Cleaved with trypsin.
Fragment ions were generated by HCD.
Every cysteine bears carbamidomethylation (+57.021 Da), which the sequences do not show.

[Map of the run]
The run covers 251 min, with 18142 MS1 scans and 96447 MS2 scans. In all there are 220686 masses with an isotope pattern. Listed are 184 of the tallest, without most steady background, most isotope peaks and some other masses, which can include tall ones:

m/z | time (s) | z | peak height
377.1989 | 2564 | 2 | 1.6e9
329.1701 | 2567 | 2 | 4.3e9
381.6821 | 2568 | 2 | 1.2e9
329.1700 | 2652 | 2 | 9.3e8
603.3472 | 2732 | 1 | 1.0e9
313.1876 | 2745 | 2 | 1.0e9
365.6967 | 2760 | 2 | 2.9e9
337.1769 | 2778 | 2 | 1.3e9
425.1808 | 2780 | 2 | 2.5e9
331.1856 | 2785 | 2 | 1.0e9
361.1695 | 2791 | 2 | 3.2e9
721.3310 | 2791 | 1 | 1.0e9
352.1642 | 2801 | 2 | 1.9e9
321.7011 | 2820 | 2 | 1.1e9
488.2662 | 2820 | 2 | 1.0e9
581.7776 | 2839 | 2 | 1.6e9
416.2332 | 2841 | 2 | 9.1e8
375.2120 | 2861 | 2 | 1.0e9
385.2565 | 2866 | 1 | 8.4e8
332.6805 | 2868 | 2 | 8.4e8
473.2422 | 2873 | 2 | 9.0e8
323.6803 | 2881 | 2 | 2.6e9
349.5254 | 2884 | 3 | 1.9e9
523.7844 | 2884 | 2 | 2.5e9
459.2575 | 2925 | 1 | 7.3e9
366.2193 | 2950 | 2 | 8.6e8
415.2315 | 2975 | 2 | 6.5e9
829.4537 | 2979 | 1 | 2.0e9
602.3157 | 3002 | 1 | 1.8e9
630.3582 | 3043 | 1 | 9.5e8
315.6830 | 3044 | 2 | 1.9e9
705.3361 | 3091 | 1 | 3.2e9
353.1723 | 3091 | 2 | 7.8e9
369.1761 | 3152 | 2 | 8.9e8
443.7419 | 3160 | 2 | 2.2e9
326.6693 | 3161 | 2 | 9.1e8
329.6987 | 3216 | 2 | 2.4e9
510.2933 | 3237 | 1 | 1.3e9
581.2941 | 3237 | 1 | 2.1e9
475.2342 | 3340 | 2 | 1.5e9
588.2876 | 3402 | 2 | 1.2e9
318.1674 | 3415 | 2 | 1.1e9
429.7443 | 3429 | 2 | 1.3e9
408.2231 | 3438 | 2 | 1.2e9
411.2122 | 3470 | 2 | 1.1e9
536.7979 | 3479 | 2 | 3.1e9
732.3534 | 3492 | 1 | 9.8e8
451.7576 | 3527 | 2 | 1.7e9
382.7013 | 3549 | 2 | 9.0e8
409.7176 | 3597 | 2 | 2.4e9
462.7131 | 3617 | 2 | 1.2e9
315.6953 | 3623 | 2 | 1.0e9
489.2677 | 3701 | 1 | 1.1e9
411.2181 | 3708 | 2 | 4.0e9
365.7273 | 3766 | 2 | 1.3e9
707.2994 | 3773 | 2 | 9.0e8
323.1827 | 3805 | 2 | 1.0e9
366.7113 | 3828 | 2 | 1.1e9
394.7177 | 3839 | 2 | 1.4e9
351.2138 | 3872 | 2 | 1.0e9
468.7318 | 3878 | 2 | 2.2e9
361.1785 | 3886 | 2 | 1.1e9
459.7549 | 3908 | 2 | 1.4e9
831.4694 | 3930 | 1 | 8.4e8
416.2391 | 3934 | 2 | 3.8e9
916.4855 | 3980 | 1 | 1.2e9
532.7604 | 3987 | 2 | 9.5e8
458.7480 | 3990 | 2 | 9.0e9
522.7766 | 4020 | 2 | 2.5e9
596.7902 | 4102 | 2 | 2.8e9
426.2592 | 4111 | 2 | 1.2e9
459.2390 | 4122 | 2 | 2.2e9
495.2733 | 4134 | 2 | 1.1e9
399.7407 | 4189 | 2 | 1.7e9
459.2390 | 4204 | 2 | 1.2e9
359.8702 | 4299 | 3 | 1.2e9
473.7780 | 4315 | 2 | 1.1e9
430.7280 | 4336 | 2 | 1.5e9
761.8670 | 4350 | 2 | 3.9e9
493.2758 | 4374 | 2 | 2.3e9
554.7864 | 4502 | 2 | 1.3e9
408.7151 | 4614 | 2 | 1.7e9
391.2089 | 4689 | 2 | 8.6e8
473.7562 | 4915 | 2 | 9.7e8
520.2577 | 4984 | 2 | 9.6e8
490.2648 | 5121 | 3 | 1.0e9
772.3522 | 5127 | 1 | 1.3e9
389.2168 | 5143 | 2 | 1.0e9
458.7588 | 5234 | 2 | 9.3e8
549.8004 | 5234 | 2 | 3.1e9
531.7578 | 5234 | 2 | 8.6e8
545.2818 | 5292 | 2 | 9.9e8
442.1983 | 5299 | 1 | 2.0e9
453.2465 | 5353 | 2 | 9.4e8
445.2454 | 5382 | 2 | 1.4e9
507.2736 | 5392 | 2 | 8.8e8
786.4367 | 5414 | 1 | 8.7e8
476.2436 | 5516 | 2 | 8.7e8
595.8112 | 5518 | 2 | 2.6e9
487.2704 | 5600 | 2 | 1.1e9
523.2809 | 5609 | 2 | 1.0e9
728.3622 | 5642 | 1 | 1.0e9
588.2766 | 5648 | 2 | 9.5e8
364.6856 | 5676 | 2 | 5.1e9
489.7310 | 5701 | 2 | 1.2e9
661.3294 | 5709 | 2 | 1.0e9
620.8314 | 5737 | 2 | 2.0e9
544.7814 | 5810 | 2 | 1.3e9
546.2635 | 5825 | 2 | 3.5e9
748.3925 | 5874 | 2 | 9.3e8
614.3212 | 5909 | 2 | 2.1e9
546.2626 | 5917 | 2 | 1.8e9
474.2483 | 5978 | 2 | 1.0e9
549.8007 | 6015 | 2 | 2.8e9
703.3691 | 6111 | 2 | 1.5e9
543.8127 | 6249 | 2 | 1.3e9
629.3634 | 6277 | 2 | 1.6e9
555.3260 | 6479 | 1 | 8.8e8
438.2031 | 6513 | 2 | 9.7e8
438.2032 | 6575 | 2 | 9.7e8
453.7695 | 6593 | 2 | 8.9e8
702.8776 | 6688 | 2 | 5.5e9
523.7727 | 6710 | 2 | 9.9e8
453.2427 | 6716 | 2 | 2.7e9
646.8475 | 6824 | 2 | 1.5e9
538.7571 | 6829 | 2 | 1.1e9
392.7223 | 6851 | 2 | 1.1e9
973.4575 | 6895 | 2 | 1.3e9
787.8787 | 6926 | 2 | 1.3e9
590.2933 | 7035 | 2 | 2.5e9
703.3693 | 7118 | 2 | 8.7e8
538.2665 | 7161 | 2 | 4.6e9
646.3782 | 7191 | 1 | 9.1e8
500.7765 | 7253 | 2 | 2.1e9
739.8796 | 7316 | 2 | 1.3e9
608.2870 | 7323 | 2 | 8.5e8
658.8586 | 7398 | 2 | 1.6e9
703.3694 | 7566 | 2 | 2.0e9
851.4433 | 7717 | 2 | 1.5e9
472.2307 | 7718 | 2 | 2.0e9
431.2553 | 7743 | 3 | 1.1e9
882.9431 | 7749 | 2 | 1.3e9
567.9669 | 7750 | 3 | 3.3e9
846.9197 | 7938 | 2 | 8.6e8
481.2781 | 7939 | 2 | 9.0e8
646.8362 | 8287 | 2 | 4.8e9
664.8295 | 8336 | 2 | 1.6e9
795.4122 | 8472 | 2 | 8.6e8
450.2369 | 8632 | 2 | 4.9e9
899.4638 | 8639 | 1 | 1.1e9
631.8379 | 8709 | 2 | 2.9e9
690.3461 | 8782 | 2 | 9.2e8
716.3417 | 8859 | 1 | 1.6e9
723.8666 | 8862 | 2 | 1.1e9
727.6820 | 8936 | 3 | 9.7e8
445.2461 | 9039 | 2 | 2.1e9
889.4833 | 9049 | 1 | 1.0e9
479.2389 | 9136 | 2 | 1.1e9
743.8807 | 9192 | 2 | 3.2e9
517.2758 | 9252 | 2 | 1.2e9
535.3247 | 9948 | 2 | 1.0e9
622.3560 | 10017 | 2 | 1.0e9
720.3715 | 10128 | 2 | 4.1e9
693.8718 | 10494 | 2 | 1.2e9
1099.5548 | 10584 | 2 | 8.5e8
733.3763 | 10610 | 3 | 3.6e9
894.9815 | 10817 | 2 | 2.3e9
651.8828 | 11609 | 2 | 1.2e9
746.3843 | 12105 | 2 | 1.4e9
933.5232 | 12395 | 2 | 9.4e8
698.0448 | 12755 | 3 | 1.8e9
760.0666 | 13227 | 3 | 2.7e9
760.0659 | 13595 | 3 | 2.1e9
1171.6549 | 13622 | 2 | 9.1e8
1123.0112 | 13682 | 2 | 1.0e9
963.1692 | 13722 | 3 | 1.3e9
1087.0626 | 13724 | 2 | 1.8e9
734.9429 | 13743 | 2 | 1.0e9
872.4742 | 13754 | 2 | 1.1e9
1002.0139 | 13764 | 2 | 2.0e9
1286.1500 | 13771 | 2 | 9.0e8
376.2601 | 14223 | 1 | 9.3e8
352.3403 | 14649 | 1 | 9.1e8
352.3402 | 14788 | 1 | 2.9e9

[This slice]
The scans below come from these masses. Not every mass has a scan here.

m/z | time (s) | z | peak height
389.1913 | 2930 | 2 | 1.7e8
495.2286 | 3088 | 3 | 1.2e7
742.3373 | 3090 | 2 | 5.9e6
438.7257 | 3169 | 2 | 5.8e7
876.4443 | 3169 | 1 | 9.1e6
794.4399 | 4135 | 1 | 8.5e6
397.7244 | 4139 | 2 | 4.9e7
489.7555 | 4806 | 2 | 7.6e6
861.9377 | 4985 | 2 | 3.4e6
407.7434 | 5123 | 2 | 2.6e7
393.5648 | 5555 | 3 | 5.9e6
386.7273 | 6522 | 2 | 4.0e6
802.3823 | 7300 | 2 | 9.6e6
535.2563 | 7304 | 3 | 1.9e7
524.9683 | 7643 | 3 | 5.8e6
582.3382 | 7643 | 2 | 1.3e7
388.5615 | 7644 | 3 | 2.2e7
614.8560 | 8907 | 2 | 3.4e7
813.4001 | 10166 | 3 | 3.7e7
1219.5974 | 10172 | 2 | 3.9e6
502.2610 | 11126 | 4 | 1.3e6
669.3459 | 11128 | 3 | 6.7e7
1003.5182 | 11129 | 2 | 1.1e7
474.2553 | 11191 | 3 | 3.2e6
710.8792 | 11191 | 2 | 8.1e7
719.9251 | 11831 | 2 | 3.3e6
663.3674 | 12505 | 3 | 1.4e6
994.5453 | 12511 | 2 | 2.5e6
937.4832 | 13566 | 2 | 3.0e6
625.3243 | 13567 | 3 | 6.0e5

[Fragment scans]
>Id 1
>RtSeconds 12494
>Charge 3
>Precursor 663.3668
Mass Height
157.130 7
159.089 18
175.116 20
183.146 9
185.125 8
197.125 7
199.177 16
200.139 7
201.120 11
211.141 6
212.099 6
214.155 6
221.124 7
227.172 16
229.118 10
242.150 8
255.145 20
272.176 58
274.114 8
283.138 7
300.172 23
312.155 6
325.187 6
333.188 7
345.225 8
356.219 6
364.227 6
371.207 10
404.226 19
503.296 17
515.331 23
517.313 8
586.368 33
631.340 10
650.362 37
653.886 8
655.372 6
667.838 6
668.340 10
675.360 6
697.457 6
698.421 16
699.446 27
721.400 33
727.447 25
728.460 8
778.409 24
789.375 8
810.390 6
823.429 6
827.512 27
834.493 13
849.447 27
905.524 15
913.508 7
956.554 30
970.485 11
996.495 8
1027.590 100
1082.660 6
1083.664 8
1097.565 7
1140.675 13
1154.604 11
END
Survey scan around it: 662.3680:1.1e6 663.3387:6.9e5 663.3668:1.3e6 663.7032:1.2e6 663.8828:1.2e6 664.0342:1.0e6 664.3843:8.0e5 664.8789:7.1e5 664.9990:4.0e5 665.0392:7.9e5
First choice: LIEPTSGNTGIALAFVAASR, 99%
Identified fragments:
  175.116 y1+
  199.177 a2+
  227.172 b2+
  242.150 GIA internal
  333.188 y3+
  356.219 b3+
  404.226 y4+
  503.296 y5+
  650.362 y6+
  721.400 y7+
  834.493 y8+
  905.524 y9+
  970.485 b10+
  1154.604 b12+

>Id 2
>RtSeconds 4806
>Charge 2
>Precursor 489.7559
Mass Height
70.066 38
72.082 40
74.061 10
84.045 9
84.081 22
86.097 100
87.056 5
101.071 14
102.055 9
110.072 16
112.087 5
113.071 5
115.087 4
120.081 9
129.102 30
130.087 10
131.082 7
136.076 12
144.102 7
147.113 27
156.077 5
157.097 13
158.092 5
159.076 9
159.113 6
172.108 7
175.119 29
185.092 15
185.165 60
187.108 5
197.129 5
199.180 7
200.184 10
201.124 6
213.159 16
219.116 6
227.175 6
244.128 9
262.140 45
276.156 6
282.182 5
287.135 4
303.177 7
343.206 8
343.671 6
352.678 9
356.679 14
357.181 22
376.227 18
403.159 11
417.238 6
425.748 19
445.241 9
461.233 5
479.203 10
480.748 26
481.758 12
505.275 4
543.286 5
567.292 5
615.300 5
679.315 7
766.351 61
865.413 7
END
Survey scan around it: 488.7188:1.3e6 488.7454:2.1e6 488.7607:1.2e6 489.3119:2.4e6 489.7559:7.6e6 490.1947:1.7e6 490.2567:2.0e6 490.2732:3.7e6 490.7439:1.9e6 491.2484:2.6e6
First choice: LVSSLCSGR, 99%
Identified fragments:
  72.082 immonium V
  86.097 immonium L/I
  112.087 immonium R-NH3
  158.092 y1-NH3+
  175.119 y1+
  185.165 a2+
  213.159 b2+
  282.182 b3-H2O+
  479.203 y4+
  480.748 parent-H2O++
  679.315 y6+
  766.351 y7+
  865.413 y8+

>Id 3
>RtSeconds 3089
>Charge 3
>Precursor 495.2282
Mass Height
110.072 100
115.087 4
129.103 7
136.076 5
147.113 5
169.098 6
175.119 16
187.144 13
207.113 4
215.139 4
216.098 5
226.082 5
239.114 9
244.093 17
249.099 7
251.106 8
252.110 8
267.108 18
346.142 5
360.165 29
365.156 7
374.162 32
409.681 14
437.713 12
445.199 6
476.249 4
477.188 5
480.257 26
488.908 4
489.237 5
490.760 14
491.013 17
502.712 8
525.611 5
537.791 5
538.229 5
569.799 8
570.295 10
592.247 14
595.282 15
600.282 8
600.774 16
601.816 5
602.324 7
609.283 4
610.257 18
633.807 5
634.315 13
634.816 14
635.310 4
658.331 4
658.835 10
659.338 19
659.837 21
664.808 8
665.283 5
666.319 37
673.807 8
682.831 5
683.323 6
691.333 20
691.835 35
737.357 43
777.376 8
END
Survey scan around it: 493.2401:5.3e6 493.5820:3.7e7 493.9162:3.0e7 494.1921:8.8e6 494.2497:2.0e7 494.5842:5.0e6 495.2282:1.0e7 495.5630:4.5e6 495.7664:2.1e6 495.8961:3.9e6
First choice: HEQGGTHAADAYAR, 99%
Identified fragments:
  110.072 immonium H
  136.076 immonium Y
  175.119 y1+
  216.098 GGT internal
  239.114 a2+
  249.099 b2-H2O+
  267.108 b2+
  365.156 b7-H2O++
  374.162 b7++
  409.681 b8++
  437.713 y8++
  445.199 b9++
  480.257 y4+
  502.712 b10++
  538.229 b11++
  592.247 b6-H2O+
  595.282 y5+
  600.282 y12-H2O++
  600.774 y12-NH3++
  609.283 y12++
  610.257 b6+
  664.808 y13-H2O++
  666.319 y6+
  673.807 y13++
  737.357 y7+

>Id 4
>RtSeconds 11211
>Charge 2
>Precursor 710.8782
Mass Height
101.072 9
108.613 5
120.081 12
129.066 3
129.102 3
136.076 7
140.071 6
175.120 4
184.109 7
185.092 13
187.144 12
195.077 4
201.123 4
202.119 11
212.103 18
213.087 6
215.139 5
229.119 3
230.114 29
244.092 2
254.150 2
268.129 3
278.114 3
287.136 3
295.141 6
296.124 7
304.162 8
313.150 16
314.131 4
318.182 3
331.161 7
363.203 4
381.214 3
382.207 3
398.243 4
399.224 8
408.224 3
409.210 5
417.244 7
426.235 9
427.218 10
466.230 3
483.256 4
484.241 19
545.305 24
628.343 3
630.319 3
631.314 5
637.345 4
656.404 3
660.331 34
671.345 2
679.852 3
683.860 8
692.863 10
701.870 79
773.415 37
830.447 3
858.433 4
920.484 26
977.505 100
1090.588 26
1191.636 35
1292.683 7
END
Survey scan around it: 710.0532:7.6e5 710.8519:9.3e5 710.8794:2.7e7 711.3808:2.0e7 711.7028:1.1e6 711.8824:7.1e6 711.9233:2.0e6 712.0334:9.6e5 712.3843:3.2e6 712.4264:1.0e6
First choice: QTTLGFIDQLRE, 99%
Identified fragments:
  101.072 a1+
  120.081 immonium F
  187.144 TL-CO internal
  201.123 ID-CO internal
  202.119 a2+
  212.103 b2-H2O+
  213.087 b2-NH3+
  215.139 TL internal
  229.119 ID internal
  230.114 b2+
  244.092 DQ internal
  287.136 y2-NH3+
  304.162 y2+
  313.150 b3-H2O+
  314.131 b3-NH3+
  318.182 LGF internal
  331.161 b3+
  417.244 y3+
  426.235 b4-H2O+
  427.218 b4-NH3+
  483.256 b5-H2O+
  484.241 b5-NH3+
  545.305 y4+
  628.343 b11-H2O++
  630.319 b6-H2O+
  631.314 b6-NH3+
  637.345 b11++
  660.331 y5+
  701.870 parent-H2O++
  773.415 y6+
  858.433 b8-H2O+
  920.484 y7+
  977.505 y8+
  1090.588 y9+
  1191.636 y10+
  1292.683 y11+

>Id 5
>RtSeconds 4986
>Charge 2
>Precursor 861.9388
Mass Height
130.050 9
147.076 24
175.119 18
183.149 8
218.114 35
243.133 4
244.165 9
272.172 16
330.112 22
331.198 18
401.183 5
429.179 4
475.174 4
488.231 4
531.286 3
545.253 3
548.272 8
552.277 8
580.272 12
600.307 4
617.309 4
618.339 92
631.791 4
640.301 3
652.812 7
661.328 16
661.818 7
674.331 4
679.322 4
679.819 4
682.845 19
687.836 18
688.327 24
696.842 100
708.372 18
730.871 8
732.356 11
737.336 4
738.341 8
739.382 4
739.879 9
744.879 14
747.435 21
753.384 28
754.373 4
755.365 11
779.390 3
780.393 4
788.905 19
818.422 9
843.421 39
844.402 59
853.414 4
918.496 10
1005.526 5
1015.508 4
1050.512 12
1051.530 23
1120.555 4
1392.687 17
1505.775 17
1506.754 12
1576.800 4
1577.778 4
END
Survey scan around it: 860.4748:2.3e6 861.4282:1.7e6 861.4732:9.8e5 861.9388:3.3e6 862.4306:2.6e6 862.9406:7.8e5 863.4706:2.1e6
First choice: IEEHAKPISDSNAIAQ, 99%
Identified fragments:
  130.050 y1-NH3+
  147.076 y1+
  218.114 y2+
  243.133 b2+
  331.198 y3+
  552.277 b10-NH3++
  580.272 b5+
  652.812 b12-NH3++
  661.328 b12++
  687.836 b13-H2O++
  688.327 b13-NH3++
  696.842 b13++
  708.372 b6+
  732.356 y14-NH3++
  744.879 b14-NH3++
  753.384 b14++
  780.393 b15-NH3++
  788.905 b15++
  853.414 parent-NH3++
  918.496 b8+
  1005.526 b9+
  1015.508 y10+
  1120.555 b10+
  1392.687 b13+
  1505.775 b14+
  1576.800 b15+

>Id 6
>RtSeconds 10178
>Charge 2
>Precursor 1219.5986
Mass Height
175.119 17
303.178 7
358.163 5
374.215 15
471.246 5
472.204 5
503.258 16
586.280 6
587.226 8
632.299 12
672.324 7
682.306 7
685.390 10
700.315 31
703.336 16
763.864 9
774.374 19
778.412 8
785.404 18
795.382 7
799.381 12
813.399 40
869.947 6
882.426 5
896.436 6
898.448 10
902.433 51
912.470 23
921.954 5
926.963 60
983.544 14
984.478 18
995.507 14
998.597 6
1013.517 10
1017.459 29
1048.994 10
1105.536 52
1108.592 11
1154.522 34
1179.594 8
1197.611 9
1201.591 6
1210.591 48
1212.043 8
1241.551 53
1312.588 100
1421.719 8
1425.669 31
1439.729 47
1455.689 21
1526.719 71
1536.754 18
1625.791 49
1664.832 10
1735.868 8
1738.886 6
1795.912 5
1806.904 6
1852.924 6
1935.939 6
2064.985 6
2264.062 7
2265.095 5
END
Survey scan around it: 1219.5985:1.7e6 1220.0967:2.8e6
First choice: IDIEDGGIVTIASHDGAAAEEAQR, 99%
Identified fragments:
  175.119 y1+
  303.178 y2+
  358.163 DIE internal
  374.215 y3+
  471.246 b4+
  503.258 y4+
  586.280 b5+
  632.299 y5+
  672.324 a7+
  682.306 b7-H2O+
  700.315 b7+
  703.336 y6+
  763.864 y15++
  774.374 y7+
  785.404 a8+
  795.382 b8-H2O+
  813.399 b8+
  869.947 y17++
  898.448 y18++
  902.433 y9+
  912.470 b9+
  926.963 y19++
  984.478 y20++
  995.507 b10-H2O+
  1013.517 b10+
  1017.459 y10+
  1048.994 y21++
  1105.536 y22++
  1108.592 b11-H2O+
  1154.522 y11+
  1210.591 parent-H2O++
  1241.551 y12+
  1312.588 y13+
  1421.719 b14+
  1425.669 y14+
  1526.719 y15+
  1536.754 b15+
  1625.791 y16+
  1664.832 b17+
  1735.868 b18+
  1738.886 y17+
  1795.912 y18+
  1806.904 b19+
  1852.924 y19+
  1935.939 b20+
  2064.985 b21+
  2264.062 b23+

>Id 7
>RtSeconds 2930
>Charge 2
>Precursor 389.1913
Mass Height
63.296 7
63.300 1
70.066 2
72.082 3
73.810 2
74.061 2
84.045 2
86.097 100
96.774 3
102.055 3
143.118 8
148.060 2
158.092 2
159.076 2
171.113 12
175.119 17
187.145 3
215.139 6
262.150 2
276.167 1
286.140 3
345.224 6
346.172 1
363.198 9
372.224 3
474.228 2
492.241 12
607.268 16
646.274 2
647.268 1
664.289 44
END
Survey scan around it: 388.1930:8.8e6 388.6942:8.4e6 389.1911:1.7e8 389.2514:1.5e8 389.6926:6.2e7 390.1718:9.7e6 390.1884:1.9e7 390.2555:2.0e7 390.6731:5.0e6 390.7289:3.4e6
First choice: LGDETSR, 99%
Identified fragments:
  74.061 immonium T
  84.045 immonium E-H2O
  86.097 immonium L/I
  102.055 immonium E
  143.118 a2+
  158.092 y1-NH3+
  171.113 b2+
  175.119 y1+
  262.150 y2+
  286.140 b3+
  346.172 y3-NH3+
  363.198 y3+
  474.228 y4-H2O+
  492.241 y4+
  607.268 y5+
  646.274 y6-H2O+
  647.268 y6-NH3+
  664.289 y6+

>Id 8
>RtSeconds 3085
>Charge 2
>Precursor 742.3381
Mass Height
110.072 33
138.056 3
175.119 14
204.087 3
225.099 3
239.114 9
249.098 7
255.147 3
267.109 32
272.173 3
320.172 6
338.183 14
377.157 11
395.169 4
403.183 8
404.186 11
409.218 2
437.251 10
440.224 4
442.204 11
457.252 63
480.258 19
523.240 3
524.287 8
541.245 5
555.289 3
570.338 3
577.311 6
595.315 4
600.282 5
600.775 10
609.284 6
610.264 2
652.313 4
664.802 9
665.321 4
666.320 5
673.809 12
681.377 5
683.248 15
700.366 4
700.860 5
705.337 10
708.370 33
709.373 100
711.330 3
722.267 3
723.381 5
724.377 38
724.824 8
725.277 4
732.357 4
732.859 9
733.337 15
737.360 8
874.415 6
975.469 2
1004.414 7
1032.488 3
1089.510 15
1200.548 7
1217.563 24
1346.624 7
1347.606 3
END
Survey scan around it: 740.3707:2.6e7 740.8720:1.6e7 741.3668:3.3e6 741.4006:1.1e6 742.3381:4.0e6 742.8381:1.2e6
The same neutral mass as scan 3, at another charge and at about the same time. Recurring here: that scan's b2+, b6+, y1+, y4+, y6+, y7+, y12++ and y13++.
First choice: HEQGGTHAADAYAR, 98%
Identified fragments:
  110.072 immonium H
  175.119 y1+
  239.114 a2+
  249.098 b2-H2O+
  267.109 b2+
  377.157 b3-H2O+
  395.169 b3+
  409.218 y3+
  480.258 y4+
  600.282 y12-H2O++
  600.775 y12-NH3++
  609.284 y12++
  610.264 b6+
  664.802 y13-H2O++
  666.320 y6+
  673.809 y13++
  733.337 parent-H2O++
  737.360 y7+
  874.415 y8+
  975.469 y9+
  1004.414 b10+
  1032.488 y10+
  1089.510 y11+
  1200.548 y12-NH3+
  1217.563 y12+
  1346.624 y13+

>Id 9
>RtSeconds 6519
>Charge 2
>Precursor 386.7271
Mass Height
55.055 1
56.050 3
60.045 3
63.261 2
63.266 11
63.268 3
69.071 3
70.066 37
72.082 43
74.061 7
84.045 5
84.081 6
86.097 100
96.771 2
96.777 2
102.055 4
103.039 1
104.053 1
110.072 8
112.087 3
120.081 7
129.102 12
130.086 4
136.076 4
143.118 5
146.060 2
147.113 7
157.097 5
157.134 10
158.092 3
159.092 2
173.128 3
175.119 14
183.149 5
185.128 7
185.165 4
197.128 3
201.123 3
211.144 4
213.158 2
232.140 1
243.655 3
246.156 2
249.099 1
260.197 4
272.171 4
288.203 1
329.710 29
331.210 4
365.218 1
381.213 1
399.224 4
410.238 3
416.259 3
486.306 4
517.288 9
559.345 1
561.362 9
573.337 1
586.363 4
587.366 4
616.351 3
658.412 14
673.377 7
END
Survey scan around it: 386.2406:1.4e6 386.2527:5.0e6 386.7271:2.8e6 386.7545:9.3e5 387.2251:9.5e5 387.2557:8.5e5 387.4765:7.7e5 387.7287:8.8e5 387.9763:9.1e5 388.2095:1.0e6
First choice: VGVWVGR, 95%
Identified fragments:
  72.082 immonium V
  112.087 immonium R-NH3
  129.102 a2+
  157.097 b2+
  158.092 y1-NH3+
  159.092 immonium W
  175.119 y1+
  232.140 y2+
  331.210 y3+
  517.288 y4+
  616.351 y5+
  673.377 y6+

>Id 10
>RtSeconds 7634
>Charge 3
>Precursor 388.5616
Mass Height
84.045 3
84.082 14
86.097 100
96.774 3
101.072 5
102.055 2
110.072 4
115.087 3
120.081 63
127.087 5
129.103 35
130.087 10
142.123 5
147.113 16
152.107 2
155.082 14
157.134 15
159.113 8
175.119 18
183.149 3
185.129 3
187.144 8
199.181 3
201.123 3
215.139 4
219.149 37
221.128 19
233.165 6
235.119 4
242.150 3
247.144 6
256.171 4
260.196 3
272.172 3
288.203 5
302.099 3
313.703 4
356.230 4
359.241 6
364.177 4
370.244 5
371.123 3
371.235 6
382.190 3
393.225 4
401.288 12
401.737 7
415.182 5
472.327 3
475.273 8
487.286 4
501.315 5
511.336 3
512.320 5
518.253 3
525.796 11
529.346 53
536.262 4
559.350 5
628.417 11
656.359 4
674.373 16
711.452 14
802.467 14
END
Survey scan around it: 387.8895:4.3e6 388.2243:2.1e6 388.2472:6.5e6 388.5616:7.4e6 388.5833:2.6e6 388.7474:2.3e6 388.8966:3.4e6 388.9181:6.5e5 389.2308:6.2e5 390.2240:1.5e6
First choice: LTFKDGELIK, 99%
Identified fragments:
  84.045 immonium E-H2O
  84.082 immonium K-NH3
  86.097 immonium L/I
  102.055 immonium E
  120.081 immonium F
  129.103 y1-H2O+
  130.087 y1-NH3+
  147.113 y1+
  187.144 y3++
  215.139 b2+
  260.196 y2+
  302.099 DGE internal
  393.225 y7-NH3++
  401.737 y7++
  415.182 DGEL internal
  475.273 y8++
  525.796 y9++
  559.350 y5+
  656.359 y6-H2O+
  674.373 y6+
  802.467 y7+

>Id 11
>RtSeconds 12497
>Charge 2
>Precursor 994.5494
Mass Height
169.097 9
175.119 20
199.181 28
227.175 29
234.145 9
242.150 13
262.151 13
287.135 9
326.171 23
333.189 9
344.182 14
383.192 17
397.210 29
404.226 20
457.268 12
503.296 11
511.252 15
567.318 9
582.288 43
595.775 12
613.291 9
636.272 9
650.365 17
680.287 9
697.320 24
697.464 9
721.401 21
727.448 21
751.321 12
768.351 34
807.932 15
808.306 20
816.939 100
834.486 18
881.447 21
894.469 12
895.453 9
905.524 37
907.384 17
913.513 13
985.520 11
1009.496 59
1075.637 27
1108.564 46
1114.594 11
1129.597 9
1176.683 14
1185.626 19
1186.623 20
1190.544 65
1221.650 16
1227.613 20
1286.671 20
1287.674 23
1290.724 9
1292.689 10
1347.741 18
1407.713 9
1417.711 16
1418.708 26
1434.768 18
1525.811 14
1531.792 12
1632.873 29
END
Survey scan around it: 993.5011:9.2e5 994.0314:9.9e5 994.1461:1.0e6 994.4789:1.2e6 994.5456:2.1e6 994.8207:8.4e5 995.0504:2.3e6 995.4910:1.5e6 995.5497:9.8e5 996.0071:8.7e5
Same neutral mass as scan 1, at another charge and at about the same time. Recurring here: scan 1's y1+, y3+, y4+, y5+, y6+, y7+, y8+ and y9+.
First choice: LIEPTSGNTGIALAFVAASR, 99%
Identified fragments:
  175.119 y1+
  199.181 a2+
  227.175 b2+
  242.150 GIA internal
  262.151 y2+
  333.189 y3+
  404.226 y4+
  503.296 y5+
  650.365 y6+
  721.401 y7+
  807.932 y17-H2O++
  816.939 y17++
  834.486 y8+
  895.453 b9-H2O+
  905.524 y9+
  1075.637 y11+
  1176.683 y12+
  1290.724 y13+
  1347.741 y14+
  1434.768 y15+
  1632.873 y17+

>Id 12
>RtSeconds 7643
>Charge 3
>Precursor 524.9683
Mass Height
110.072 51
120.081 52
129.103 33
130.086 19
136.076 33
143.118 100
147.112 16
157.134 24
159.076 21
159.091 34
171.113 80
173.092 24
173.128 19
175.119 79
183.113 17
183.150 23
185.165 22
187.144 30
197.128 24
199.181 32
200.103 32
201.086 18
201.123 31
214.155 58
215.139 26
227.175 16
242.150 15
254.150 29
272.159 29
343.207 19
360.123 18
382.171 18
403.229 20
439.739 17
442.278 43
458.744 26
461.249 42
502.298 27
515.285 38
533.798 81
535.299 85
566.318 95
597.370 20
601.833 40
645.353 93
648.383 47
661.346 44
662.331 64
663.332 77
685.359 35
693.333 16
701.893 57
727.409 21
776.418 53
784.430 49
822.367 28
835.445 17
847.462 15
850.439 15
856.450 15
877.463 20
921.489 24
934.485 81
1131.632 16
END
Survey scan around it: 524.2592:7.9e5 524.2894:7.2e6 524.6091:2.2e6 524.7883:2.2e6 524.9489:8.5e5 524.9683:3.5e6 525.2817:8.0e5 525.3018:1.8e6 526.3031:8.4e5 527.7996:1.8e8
First choice: AVISAPLHVQDVPAR, 99%
Identified fragments:
  110.072 immonium H
  143.118 a2+
  171.113 b2+
  175.119 y1+
  254.150 ISA-H2O internal
  272.159 ISA internal
  343.207 y3+
  442.278 y4+
  461.249 y8++
  566.318 b11++
  601.833 y11++
  645.353 y12++
  685.359 y6+
  701.893 y13++
  784.430 y7+
  921.489 y8+

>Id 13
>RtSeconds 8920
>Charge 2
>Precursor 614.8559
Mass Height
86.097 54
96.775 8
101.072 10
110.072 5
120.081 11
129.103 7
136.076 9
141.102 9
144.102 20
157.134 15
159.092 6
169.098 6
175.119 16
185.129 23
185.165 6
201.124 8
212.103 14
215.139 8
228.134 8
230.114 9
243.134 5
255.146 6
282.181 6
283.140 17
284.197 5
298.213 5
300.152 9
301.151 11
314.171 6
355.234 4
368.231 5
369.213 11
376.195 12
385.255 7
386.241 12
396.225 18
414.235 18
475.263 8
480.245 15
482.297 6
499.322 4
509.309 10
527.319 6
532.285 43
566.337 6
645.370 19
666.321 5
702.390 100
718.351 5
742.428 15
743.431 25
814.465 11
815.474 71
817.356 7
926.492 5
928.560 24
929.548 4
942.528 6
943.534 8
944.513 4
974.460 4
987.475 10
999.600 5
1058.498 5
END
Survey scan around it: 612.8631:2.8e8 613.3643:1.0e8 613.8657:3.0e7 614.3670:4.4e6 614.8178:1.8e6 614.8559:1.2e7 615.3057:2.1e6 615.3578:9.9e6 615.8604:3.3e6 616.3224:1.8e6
First choice: AGTALLGIGVGSGR, 99%
Identified fragments:
  86.097 immonium L/I
  101.072 a2+
  157.134 AL-CO internal
  175.119 y1+
  185.129 AL internal
  212.103 b3-H2O+
  228.134 GIG internal
  230.114 b3+
  283.140 b4-H2O+
  284.197 LLG internal
  298.213 ALL internal
  301.151 b4+
  355.234 ALLG internal
  376.195 y4+
  386.241 a5+
  396.225 b5-H2O+
  414.235 b5+
  475.263 y5+
  499.322 a6+
  509.309 b6-H2O+
  527.319 b6+
  532.285 y6+
  645.370 y7+
  702.390 y8+
  815.474 y9+
  928.560 y10+
  999.600 y11+

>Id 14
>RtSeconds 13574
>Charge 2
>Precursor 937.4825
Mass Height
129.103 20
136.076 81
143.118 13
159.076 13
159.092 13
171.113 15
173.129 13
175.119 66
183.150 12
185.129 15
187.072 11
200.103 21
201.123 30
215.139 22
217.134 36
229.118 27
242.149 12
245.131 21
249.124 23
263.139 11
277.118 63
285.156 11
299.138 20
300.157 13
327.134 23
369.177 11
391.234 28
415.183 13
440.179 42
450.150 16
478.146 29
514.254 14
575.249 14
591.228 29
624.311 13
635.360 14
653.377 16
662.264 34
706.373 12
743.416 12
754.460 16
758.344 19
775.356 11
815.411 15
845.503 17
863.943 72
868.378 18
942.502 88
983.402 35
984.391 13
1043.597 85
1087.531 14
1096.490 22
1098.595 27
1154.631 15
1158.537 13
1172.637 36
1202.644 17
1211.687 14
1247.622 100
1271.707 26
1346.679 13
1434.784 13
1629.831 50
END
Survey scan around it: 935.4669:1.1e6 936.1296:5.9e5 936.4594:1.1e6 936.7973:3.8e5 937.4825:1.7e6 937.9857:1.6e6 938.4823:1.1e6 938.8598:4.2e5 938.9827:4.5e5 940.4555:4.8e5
First choice: FEYYVEPTPIMLPFK, 99%
Identified fragments:
  129.103 y1-H2O+
  136.076 immonium Y
  249.124 a2+
  277.118 b2+
  391.234 y3+
  440.179 b3+
  635.360 y5+
  845.503 y7+
  863.943 y14++
  1043.597 y9+
  1154.631 y10-H2O+
  1172.637 y10+
  1271.707 y11+
  1434.784 y12+

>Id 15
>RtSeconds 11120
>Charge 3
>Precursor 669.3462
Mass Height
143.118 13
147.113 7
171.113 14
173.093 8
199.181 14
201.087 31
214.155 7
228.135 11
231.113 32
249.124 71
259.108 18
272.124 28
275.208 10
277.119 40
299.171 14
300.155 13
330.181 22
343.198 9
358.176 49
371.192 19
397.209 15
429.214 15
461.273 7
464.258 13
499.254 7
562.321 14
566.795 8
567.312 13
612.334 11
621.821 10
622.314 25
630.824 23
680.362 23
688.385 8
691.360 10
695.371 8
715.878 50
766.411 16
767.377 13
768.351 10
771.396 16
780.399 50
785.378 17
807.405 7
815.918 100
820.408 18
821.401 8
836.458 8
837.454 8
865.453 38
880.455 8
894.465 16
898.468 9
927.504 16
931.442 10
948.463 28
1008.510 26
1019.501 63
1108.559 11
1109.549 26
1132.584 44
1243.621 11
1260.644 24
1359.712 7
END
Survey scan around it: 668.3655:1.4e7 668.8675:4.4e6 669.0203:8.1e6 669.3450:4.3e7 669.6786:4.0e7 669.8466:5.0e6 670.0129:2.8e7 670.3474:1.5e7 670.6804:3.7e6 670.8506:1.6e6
First choice: EFVAEAVQLAQEETGEKK, 99%
Identified fragments:
  143.118 VA-CO internal
  147.113 y1+
  171.113 VA internal
  173.093 AE-CO internal
  201.087 AE internal
  228.135 VQ internal
  249.124 a2+
  259.108 b2-H2O+
  272.124 AEA internal
  275.208 y2+
  277.119 b2+
  299.171 AVQ internal
  300.155 VAE internal
  358.176 b3-H2O+
  371.192 VAEA internal
  429.214 b4-H2O+
  461.273 y4+
  562.321 y5+
  566.795 y10++
  621.821 y11-H2O++
  622.314 y11-NH3++
  630.824 y11++
  680.362 y12++
  691.360 y6+
  715.878 y13++
  771.396 y14-H2O++
  780.399 y14++
  807.405 y15-NH3++
  815.918 y15++
  820.408 y7+
  865.453 y16++
  931.442 y8-NH3+
  948.463 y8+
  1019.501 y9+
  1132.584 y10+
  1243.621 y11-NH3+
  1260.644 y11+
  1359.712 y12+

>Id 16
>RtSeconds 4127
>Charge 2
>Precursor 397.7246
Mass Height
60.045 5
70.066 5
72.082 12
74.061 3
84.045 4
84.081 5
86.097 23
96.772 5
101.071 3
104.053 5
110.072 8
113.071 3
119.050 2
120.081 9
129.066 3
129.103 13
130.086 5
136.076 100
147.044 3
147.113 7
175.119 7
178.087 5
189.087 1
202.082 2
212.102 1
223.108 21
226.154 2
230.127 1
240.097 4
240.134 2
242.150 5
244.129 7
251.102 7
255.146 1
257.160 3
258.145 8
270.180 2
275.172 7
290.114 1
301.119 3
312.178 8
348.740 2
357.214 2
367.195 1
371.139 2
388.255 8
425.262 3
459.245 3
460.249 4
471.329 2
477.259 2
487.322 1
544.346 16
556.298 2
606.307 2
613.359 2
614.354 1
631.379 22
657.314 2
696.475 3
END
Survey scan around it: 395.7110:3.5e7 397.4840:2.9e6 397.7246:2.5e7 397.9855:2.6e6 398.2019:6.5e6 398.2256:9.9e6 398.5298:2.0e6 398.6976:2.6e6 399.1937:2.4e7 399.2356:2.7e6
First choice: YSGVLQK, 99%
Identified fragments:
  60.045 immonium S
  72.082 immonium V
  84.045 immonium Q-NH3
  84.081 immonium K-NH3
  86.097 immonium L/I
  101.071 immonium Q
  129.103 y1-H2O+
  130.086 y1-NH3+
  136.076 immonium Y
  147.113 y1+
  223.108 a2+
  242.150 LQ internal
  244.129 SGV internal
  251.102 b2+
  257.160 y2-H2O+
  258.145 y2-NH3+
  270.180 GVL internal
  275.172 y2+
  290.114 b3-H2O+
  357.214 SGVL internal
  388.255 y3+
  487.322 y4+
  544.346 y5+
  614.354 y6-NH3+
  631.379 y6+

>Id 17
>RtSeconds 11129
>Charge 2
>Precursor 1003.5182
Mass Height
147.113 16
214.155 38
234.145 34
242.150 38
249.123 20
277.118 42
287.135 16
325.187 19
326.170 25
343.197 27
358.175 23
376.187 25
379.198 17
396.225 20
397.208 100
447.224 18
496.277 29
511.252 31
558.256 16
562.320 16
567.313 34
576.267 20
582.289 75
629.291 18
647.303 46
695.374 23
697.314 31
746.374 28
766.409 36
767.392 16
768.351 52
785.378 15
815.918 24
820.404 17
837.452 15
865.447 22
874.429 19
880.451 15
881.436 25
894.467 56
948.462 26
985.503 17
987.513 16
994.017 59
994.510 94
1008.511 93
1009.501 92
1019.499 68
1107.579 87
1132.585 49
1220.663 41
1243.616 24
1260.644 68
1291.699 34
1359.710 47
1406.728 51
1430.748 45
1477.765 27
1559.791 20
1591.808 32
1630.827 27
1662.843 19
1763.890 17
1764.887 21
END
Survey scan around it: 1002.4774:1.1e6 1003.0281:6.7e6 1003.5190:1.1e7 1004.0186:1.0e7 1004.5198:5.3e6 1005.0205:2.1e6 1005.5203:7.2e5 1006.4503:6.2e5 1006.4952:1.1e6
The same neutral mass as scan 15, in a different charge state and at about the same time. Shared peaks include scan 15's y7+, y8+, y9+, y10+, y11+, y12+, y15++ and y16++.
First choice: EFVAEAVQLAQEETGEKK, 90%
Identified fragments:
  147.113 y1+
  249.123 a2+
  277.118 b2+
  358.175 b3-H2O+
  376.187 b3+
  447.224 b4+
  558.256 b5-H2O+
  562.320 y5+
  576.267 b5+
  629.291 b6-H2O+
  647.303 b6+
  746.374 b7+
  815.918 y15++
  820.404 y7+
  865.447 y16++
  874.429 b8+
  948.462 y8+
  987.513 b9+
  994.510 parent-H2O++
  1019.499 y9+
  1132.585 y10+
  1243.616 y11-NH3+
  1260.644 y11+
  1359.710 y12+
  1430.748 y13+
  1559.791 y14+
  1630.827 y15+

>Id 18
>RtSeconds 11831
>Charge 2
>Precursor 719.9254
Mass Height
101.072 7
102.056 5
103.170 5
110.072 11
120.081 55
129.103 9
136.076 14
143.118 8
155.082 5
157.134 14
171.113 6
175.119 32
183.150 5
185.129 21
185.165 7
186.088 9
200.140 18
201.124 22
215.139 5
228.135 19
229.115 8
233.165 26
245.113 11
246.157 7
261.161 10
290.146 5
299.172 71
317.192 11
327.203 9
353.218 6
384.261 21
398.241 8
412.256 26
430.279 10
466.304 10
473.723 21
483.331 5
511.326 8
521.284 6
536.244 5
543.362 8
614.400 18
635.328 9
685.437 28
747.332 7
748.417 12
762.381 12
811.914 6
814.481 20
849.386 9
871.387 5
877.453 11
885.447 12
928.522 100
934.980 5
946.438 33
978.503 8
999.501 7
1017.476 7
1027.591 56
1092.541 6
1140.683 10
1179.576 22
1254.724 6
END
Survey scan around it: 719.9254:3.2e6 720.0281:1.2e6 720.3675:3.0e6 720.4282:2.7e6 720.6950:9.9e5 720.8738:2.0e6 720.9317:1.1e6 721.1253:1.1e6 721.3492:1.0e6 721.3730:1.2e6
First choice: LANLVNEAALLAAR, 99%
Identified fragments:
  102.056 immonium E
  157.134 a2+
  175.119 y1+
  185.129 b2+
  186.088 AN internal
  200.140 NL-CO internal
  228.135 NL internal
  246.157 y2+
  299.172 b3+
  317.192 y3+
  327.203 NLV internal
  384.261 a4+
  398.241 ANLV internal
  412.256 b4+
  430.279 y4+
  483.331 a5+
  511.326 b5+
  543.362 y5+
  614.400 y6+
  685.437 y7+
  814.481 y8+
  928.522 y9+
  1027.591 y10+
  1140.683 y11+
  1254.724 y12+

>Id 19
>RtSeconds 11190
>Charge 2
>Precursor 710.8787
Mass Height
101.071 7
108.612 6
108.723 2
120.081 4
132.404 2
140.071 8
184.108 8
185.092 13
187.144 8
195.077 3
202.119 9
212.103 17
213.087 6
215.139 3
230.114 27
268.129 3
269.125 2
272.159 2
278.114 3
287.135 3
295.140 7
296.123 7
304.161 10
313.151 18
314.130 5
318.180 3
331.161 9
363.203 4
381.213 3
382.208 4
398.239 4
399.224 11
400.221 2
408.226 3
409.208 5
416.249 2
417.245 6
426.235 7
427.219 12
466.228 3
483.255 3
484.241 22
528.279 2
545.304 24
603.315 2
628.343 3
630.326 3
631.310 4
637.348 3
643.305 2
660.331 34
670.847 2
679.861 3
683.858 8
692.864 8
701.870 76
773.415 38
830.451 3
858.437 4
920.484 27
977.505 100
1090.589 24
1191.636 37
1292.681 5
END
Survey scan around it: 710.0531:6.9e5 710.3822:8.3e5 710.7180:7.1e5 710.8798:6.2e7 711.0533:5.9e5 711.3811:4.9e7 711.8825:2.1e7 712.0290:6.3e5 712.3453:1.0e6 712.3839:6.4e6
Same precursor as scan 4 and at about the same time. Shared peaks include scan 4's y4+, y5+, y6+, y7+, y8+, y9+, y10+ and y11+.
First choice: QTTLGFIDQLRE, 99%
Identified fragments:
  101.071 a1+
  120.081 immonium F
  187.144 TL-CO internal
  202.119 a2+
  212.103 b2-H2O+
  213.087 b2-NH3+
  215.139 TL internal
  230.114 b2+
  272.159 TLG internal
  287.135 y2-NH3+
  304.161 y2+
  313.151 b3-H2O+
  318.180 LGF internal
  331.161 b3+
  400.221 y3-NH3+
  417.245 y3+
  426.235 b4-H2O+
  427.219 b4-NH3+
  483.255 b5-H2O+
  484.241 b5-NH3+
  528.279 y4-NH3+
  545.304 y4+
  628.343 b11-H2O++
  630.326 b6-H2O+
  631.310 b6-NH3+
  637.348 b11++
  643.305 y5-NH3+
  660.331 y5+
  701.870 parent-H2O++
  773.415 y6+
  858.437 b8-H2O+
  920.484 y7+
  977.505 y8+
  1090.589 y9+
  1191.636 y10+
  1292.681 y11+

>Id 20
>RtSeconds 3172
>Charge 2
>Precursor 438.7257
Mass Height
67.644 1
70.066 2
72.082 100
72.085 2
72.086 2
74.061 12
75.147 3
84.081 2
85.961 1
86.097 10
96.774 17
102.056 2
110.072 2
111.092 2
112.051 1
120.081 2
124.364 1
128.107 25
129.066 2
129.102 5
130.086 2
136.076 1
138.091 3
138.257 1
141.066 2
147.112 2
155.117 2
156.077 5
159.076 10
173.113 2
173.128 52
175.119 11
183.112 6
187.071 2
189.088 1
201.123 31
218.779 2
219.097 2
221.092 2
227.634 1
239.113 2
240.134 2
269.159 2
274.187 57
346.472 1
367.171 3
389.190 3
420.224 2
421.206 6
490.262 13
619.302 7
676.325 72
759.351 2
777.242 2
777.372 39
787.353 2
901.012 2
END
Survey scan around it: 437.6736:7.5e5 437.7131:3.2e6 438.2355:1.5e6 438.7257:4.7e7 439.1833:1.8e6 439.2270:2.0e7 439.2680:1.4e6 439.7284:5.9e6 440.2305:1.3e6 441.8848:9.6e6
First choice: VTGETDVR, 90%
Identified fragments:
  72.082 immonium V
  74.061 immonium T
  102.056 immonium E
  141.066 TG-H2O internal
  159.076 TG internal
  173.128 a2+
  175.119 y1+
  183.112 b2-H2O+
  187.071 GE internal
  201.123 b2+
  240.134 b3-H2O+
  274.187 y2+
  389.190 y7++
  490.262 y4+
  619.302 y5+
  676.325 y6+
  777.372 y7+

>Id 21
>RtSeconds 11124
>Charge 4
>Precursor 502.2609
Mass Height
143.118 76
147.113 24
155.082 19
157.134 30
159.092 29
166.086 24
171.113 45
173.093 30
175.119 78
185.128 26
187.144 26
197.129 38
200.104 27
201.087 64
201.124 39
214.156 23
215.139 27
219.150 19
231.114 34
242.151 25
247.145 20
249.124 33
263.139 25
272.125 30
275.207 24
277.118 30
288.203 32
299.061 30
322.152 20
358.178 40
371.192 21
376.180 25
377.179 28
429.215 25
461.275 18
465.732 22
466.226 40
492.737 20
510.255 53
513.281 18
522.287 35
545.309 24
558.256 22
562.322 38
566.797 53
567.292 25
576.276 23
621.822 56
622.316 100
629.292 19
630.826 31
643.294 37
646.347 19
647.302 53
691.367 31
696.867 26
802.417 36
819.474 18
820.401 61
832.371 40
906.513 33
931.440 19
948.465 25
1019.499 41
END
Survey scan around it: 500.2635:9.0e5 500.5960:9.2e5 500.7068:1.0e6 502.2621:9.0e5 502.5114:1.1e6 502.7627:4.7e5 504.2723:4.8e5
Same neutral mass as scan 15, at another charge and at about the same time. Recurring here: scan 15's y4+, y5+, y6+, y7+, y8+, y9+, y10++ and y11++.
First choice: EFVAEAVQLAQEETGEKK, 99%
Identified fragments:
  143.118 VA-CO internal
  147.113 y1+
  157.134 LA-CO internal
  171.113 VA internal
  173.093 AE-CO internal
  185.128 LA internal
  200.104 AQ internal
  201.087 AE internal
  214.156 QL-CO internal
  219.150 FV-CO internal
  242.151 QL internal
  247.145 FV internal
  249.124 a2+
  272.125 AEA internal
  275.207 y2+
  277.118 b2+
  358.178 b3-H2O+
  371.192 VAEA internal
  376.180 b3+
  429.215 b4-H2O+
  461.275 y4+
  465.732 y8-H2O++
  466.226 y8-NH3++
  510.255 y9++
  558.256 b5-H2O+
  562.322 y5+
  566.797 y10++
  576.276 b5+
  621.822 y11-H2O++
  622.316 y11-NH3++
  629.292 b6-H2O+
  630.826 y11++
  647.302 b6+
  691.367 y6+
  820.401 y7+
  931.440 y8-NH3+
  948.465 y8+
  1019.499 y9+

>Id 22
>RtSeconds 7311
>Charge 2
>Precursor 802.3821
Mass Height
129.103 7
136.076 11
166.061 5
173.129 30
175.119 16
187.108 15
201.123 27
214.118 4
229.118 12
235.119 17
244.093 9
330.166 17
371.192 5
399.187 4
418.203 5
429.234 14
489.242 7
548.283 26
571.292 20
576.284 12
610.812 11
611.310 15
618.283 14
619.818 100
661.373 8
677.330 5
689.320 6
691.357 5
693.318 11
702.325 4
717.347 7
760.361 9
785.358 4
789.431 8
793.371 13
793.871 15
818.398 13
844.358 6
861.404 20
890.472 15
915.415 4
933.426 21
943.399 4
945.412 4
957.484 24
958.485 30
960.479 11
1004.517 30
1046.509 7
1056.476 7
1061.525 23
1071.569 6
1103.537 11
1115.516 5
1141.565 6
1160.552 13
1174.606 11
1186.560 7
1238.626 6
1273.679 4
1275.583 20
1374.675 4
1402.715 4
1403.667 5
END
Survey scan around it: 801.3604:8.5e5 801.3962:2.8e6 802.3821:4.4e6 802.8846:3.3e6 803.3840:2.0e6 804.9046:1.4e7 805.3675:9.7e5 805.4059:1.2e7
First choice: SLQDGGLDTVEANER, 99%
Identified fragments:
  173.129 a2+
  175.119 y1+
  201.123 b2+
  330.166 LDT internal
  418.203 y3+
  429.234 LDTV internal
  489.242 y4+
  618.283 y5+
  693.318 y13-H2O++
  702.325 y13++
  717.347 y6+
  793.371 parent-H2O++
  793.871 parent-NH3++
  818.398 y7+
  915.415 y8-H2O+
  933.426 y8+
  1046.509 y9+
  1103.537 y10+
  1115.516 b11+
  1160.552 y11+
  1186.560 b12+
  1275.583 y12+

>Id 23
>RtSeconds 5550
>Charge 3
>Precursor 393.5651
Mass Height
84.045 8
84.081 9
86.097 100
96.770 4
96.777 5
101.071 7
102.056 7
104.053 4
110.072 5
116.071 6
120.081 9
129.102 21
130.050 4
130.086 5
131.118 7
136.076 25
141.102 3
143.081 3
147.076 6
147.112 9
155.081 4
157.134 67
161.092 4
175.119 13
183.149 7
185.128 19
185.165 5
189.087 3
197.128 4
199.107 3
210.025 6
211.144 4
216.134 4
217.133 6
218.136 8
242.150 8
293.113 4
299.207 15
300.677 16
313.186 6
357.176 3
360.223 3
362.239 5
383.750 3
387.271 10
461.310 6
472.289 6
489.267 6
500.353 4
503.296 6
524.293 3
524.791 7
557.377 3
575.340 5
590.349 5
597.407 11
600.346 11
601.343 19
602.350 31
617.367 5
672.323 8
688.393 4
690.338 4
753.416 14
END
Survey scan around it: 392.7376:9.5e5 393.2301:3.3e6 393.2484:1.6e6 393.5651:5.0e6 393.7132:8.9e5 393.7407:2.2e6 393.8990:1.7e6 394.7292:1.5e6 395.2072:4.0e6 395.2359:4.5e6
First choice: LQAIYEVSKK, 99%
Identified fragments:
  84.045 immonium E-H2O
  84.081 immonium K-NH3
  86.097 immonium L/I
  101.071 immonium Q
  102.056 immonium E
  129.102 y1-H2O+
  130.086 y1-NH3+
  136.076 immonium Y
  147.112 y1+
  242.150 b2+
  313.186 b3+
  362.239 y3+
  461.310 y4+
  524.293 y9-H2O++
  524.791 y9-NH3++
  590.349 y5+
  753.416 y6+

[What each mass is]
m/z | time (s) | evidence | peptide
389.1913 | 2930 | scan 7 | LGDETSR
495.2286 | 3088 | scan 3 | HEQGGTHAADAYAR
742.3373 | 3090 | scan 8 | HEQGGTHAADAYAR
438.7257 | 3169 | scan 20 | VTGETDVR
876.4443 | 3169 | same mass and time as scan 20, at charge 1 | VTGETDVR
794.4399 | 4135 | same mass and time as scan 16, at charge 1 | YSGVLQK
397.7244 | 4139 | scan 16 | YSGVLQK
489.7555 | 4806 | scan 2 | LVSSLCSGR
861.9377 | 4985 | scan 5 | IEEHAKPISDSNAIAQ
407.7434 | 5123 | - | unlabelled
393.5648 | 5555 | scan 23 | LQAIYEVSKK
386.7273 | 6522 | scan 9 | VGVWVGR
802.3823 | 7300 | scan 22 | SLQDGGLDTVEANER
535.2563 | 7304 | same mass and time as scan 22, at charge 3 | SLQDGGLDTVEANER
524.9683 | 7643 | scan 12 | AVISAPLHVQDVPAR
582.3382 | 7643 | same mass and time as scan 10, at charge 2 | LTFKDGELIK
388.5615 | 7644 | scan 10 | LTFKDGELIK
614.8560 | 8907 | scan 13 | AGTALLGIGVGSGR
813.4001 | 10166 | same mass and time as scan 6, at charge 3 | IDIEDGGIVTIASHDGAAAEEAQR
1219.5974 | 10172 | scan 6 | IDIEDGGIVTIASHDGAAAEEAQR
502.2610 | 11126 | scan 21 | EFVAEAVQLAQEETGEKK
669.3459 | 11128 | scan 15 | EFVAEAVQLAQEETGEKK
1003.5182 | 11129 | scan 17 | EFVAEAVQLAQEETGEKK
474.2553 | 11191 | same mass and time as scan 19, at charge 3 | QTTLGFIDQLRE
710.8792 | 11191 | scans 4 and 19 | QTTLGFIDQLRE
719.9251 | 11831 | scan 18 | LANLVNEAALLAAR
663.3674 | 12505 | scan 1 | LIEPTSGNTGIALAFVAASR
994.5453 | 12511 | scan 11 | LIEPTSGNTGIALAFVAASR
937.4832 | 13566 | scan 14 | FEYYVEPTPIMLPFK
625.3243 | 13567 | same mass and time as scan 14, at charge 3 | FEYYVEPTPIMLPFK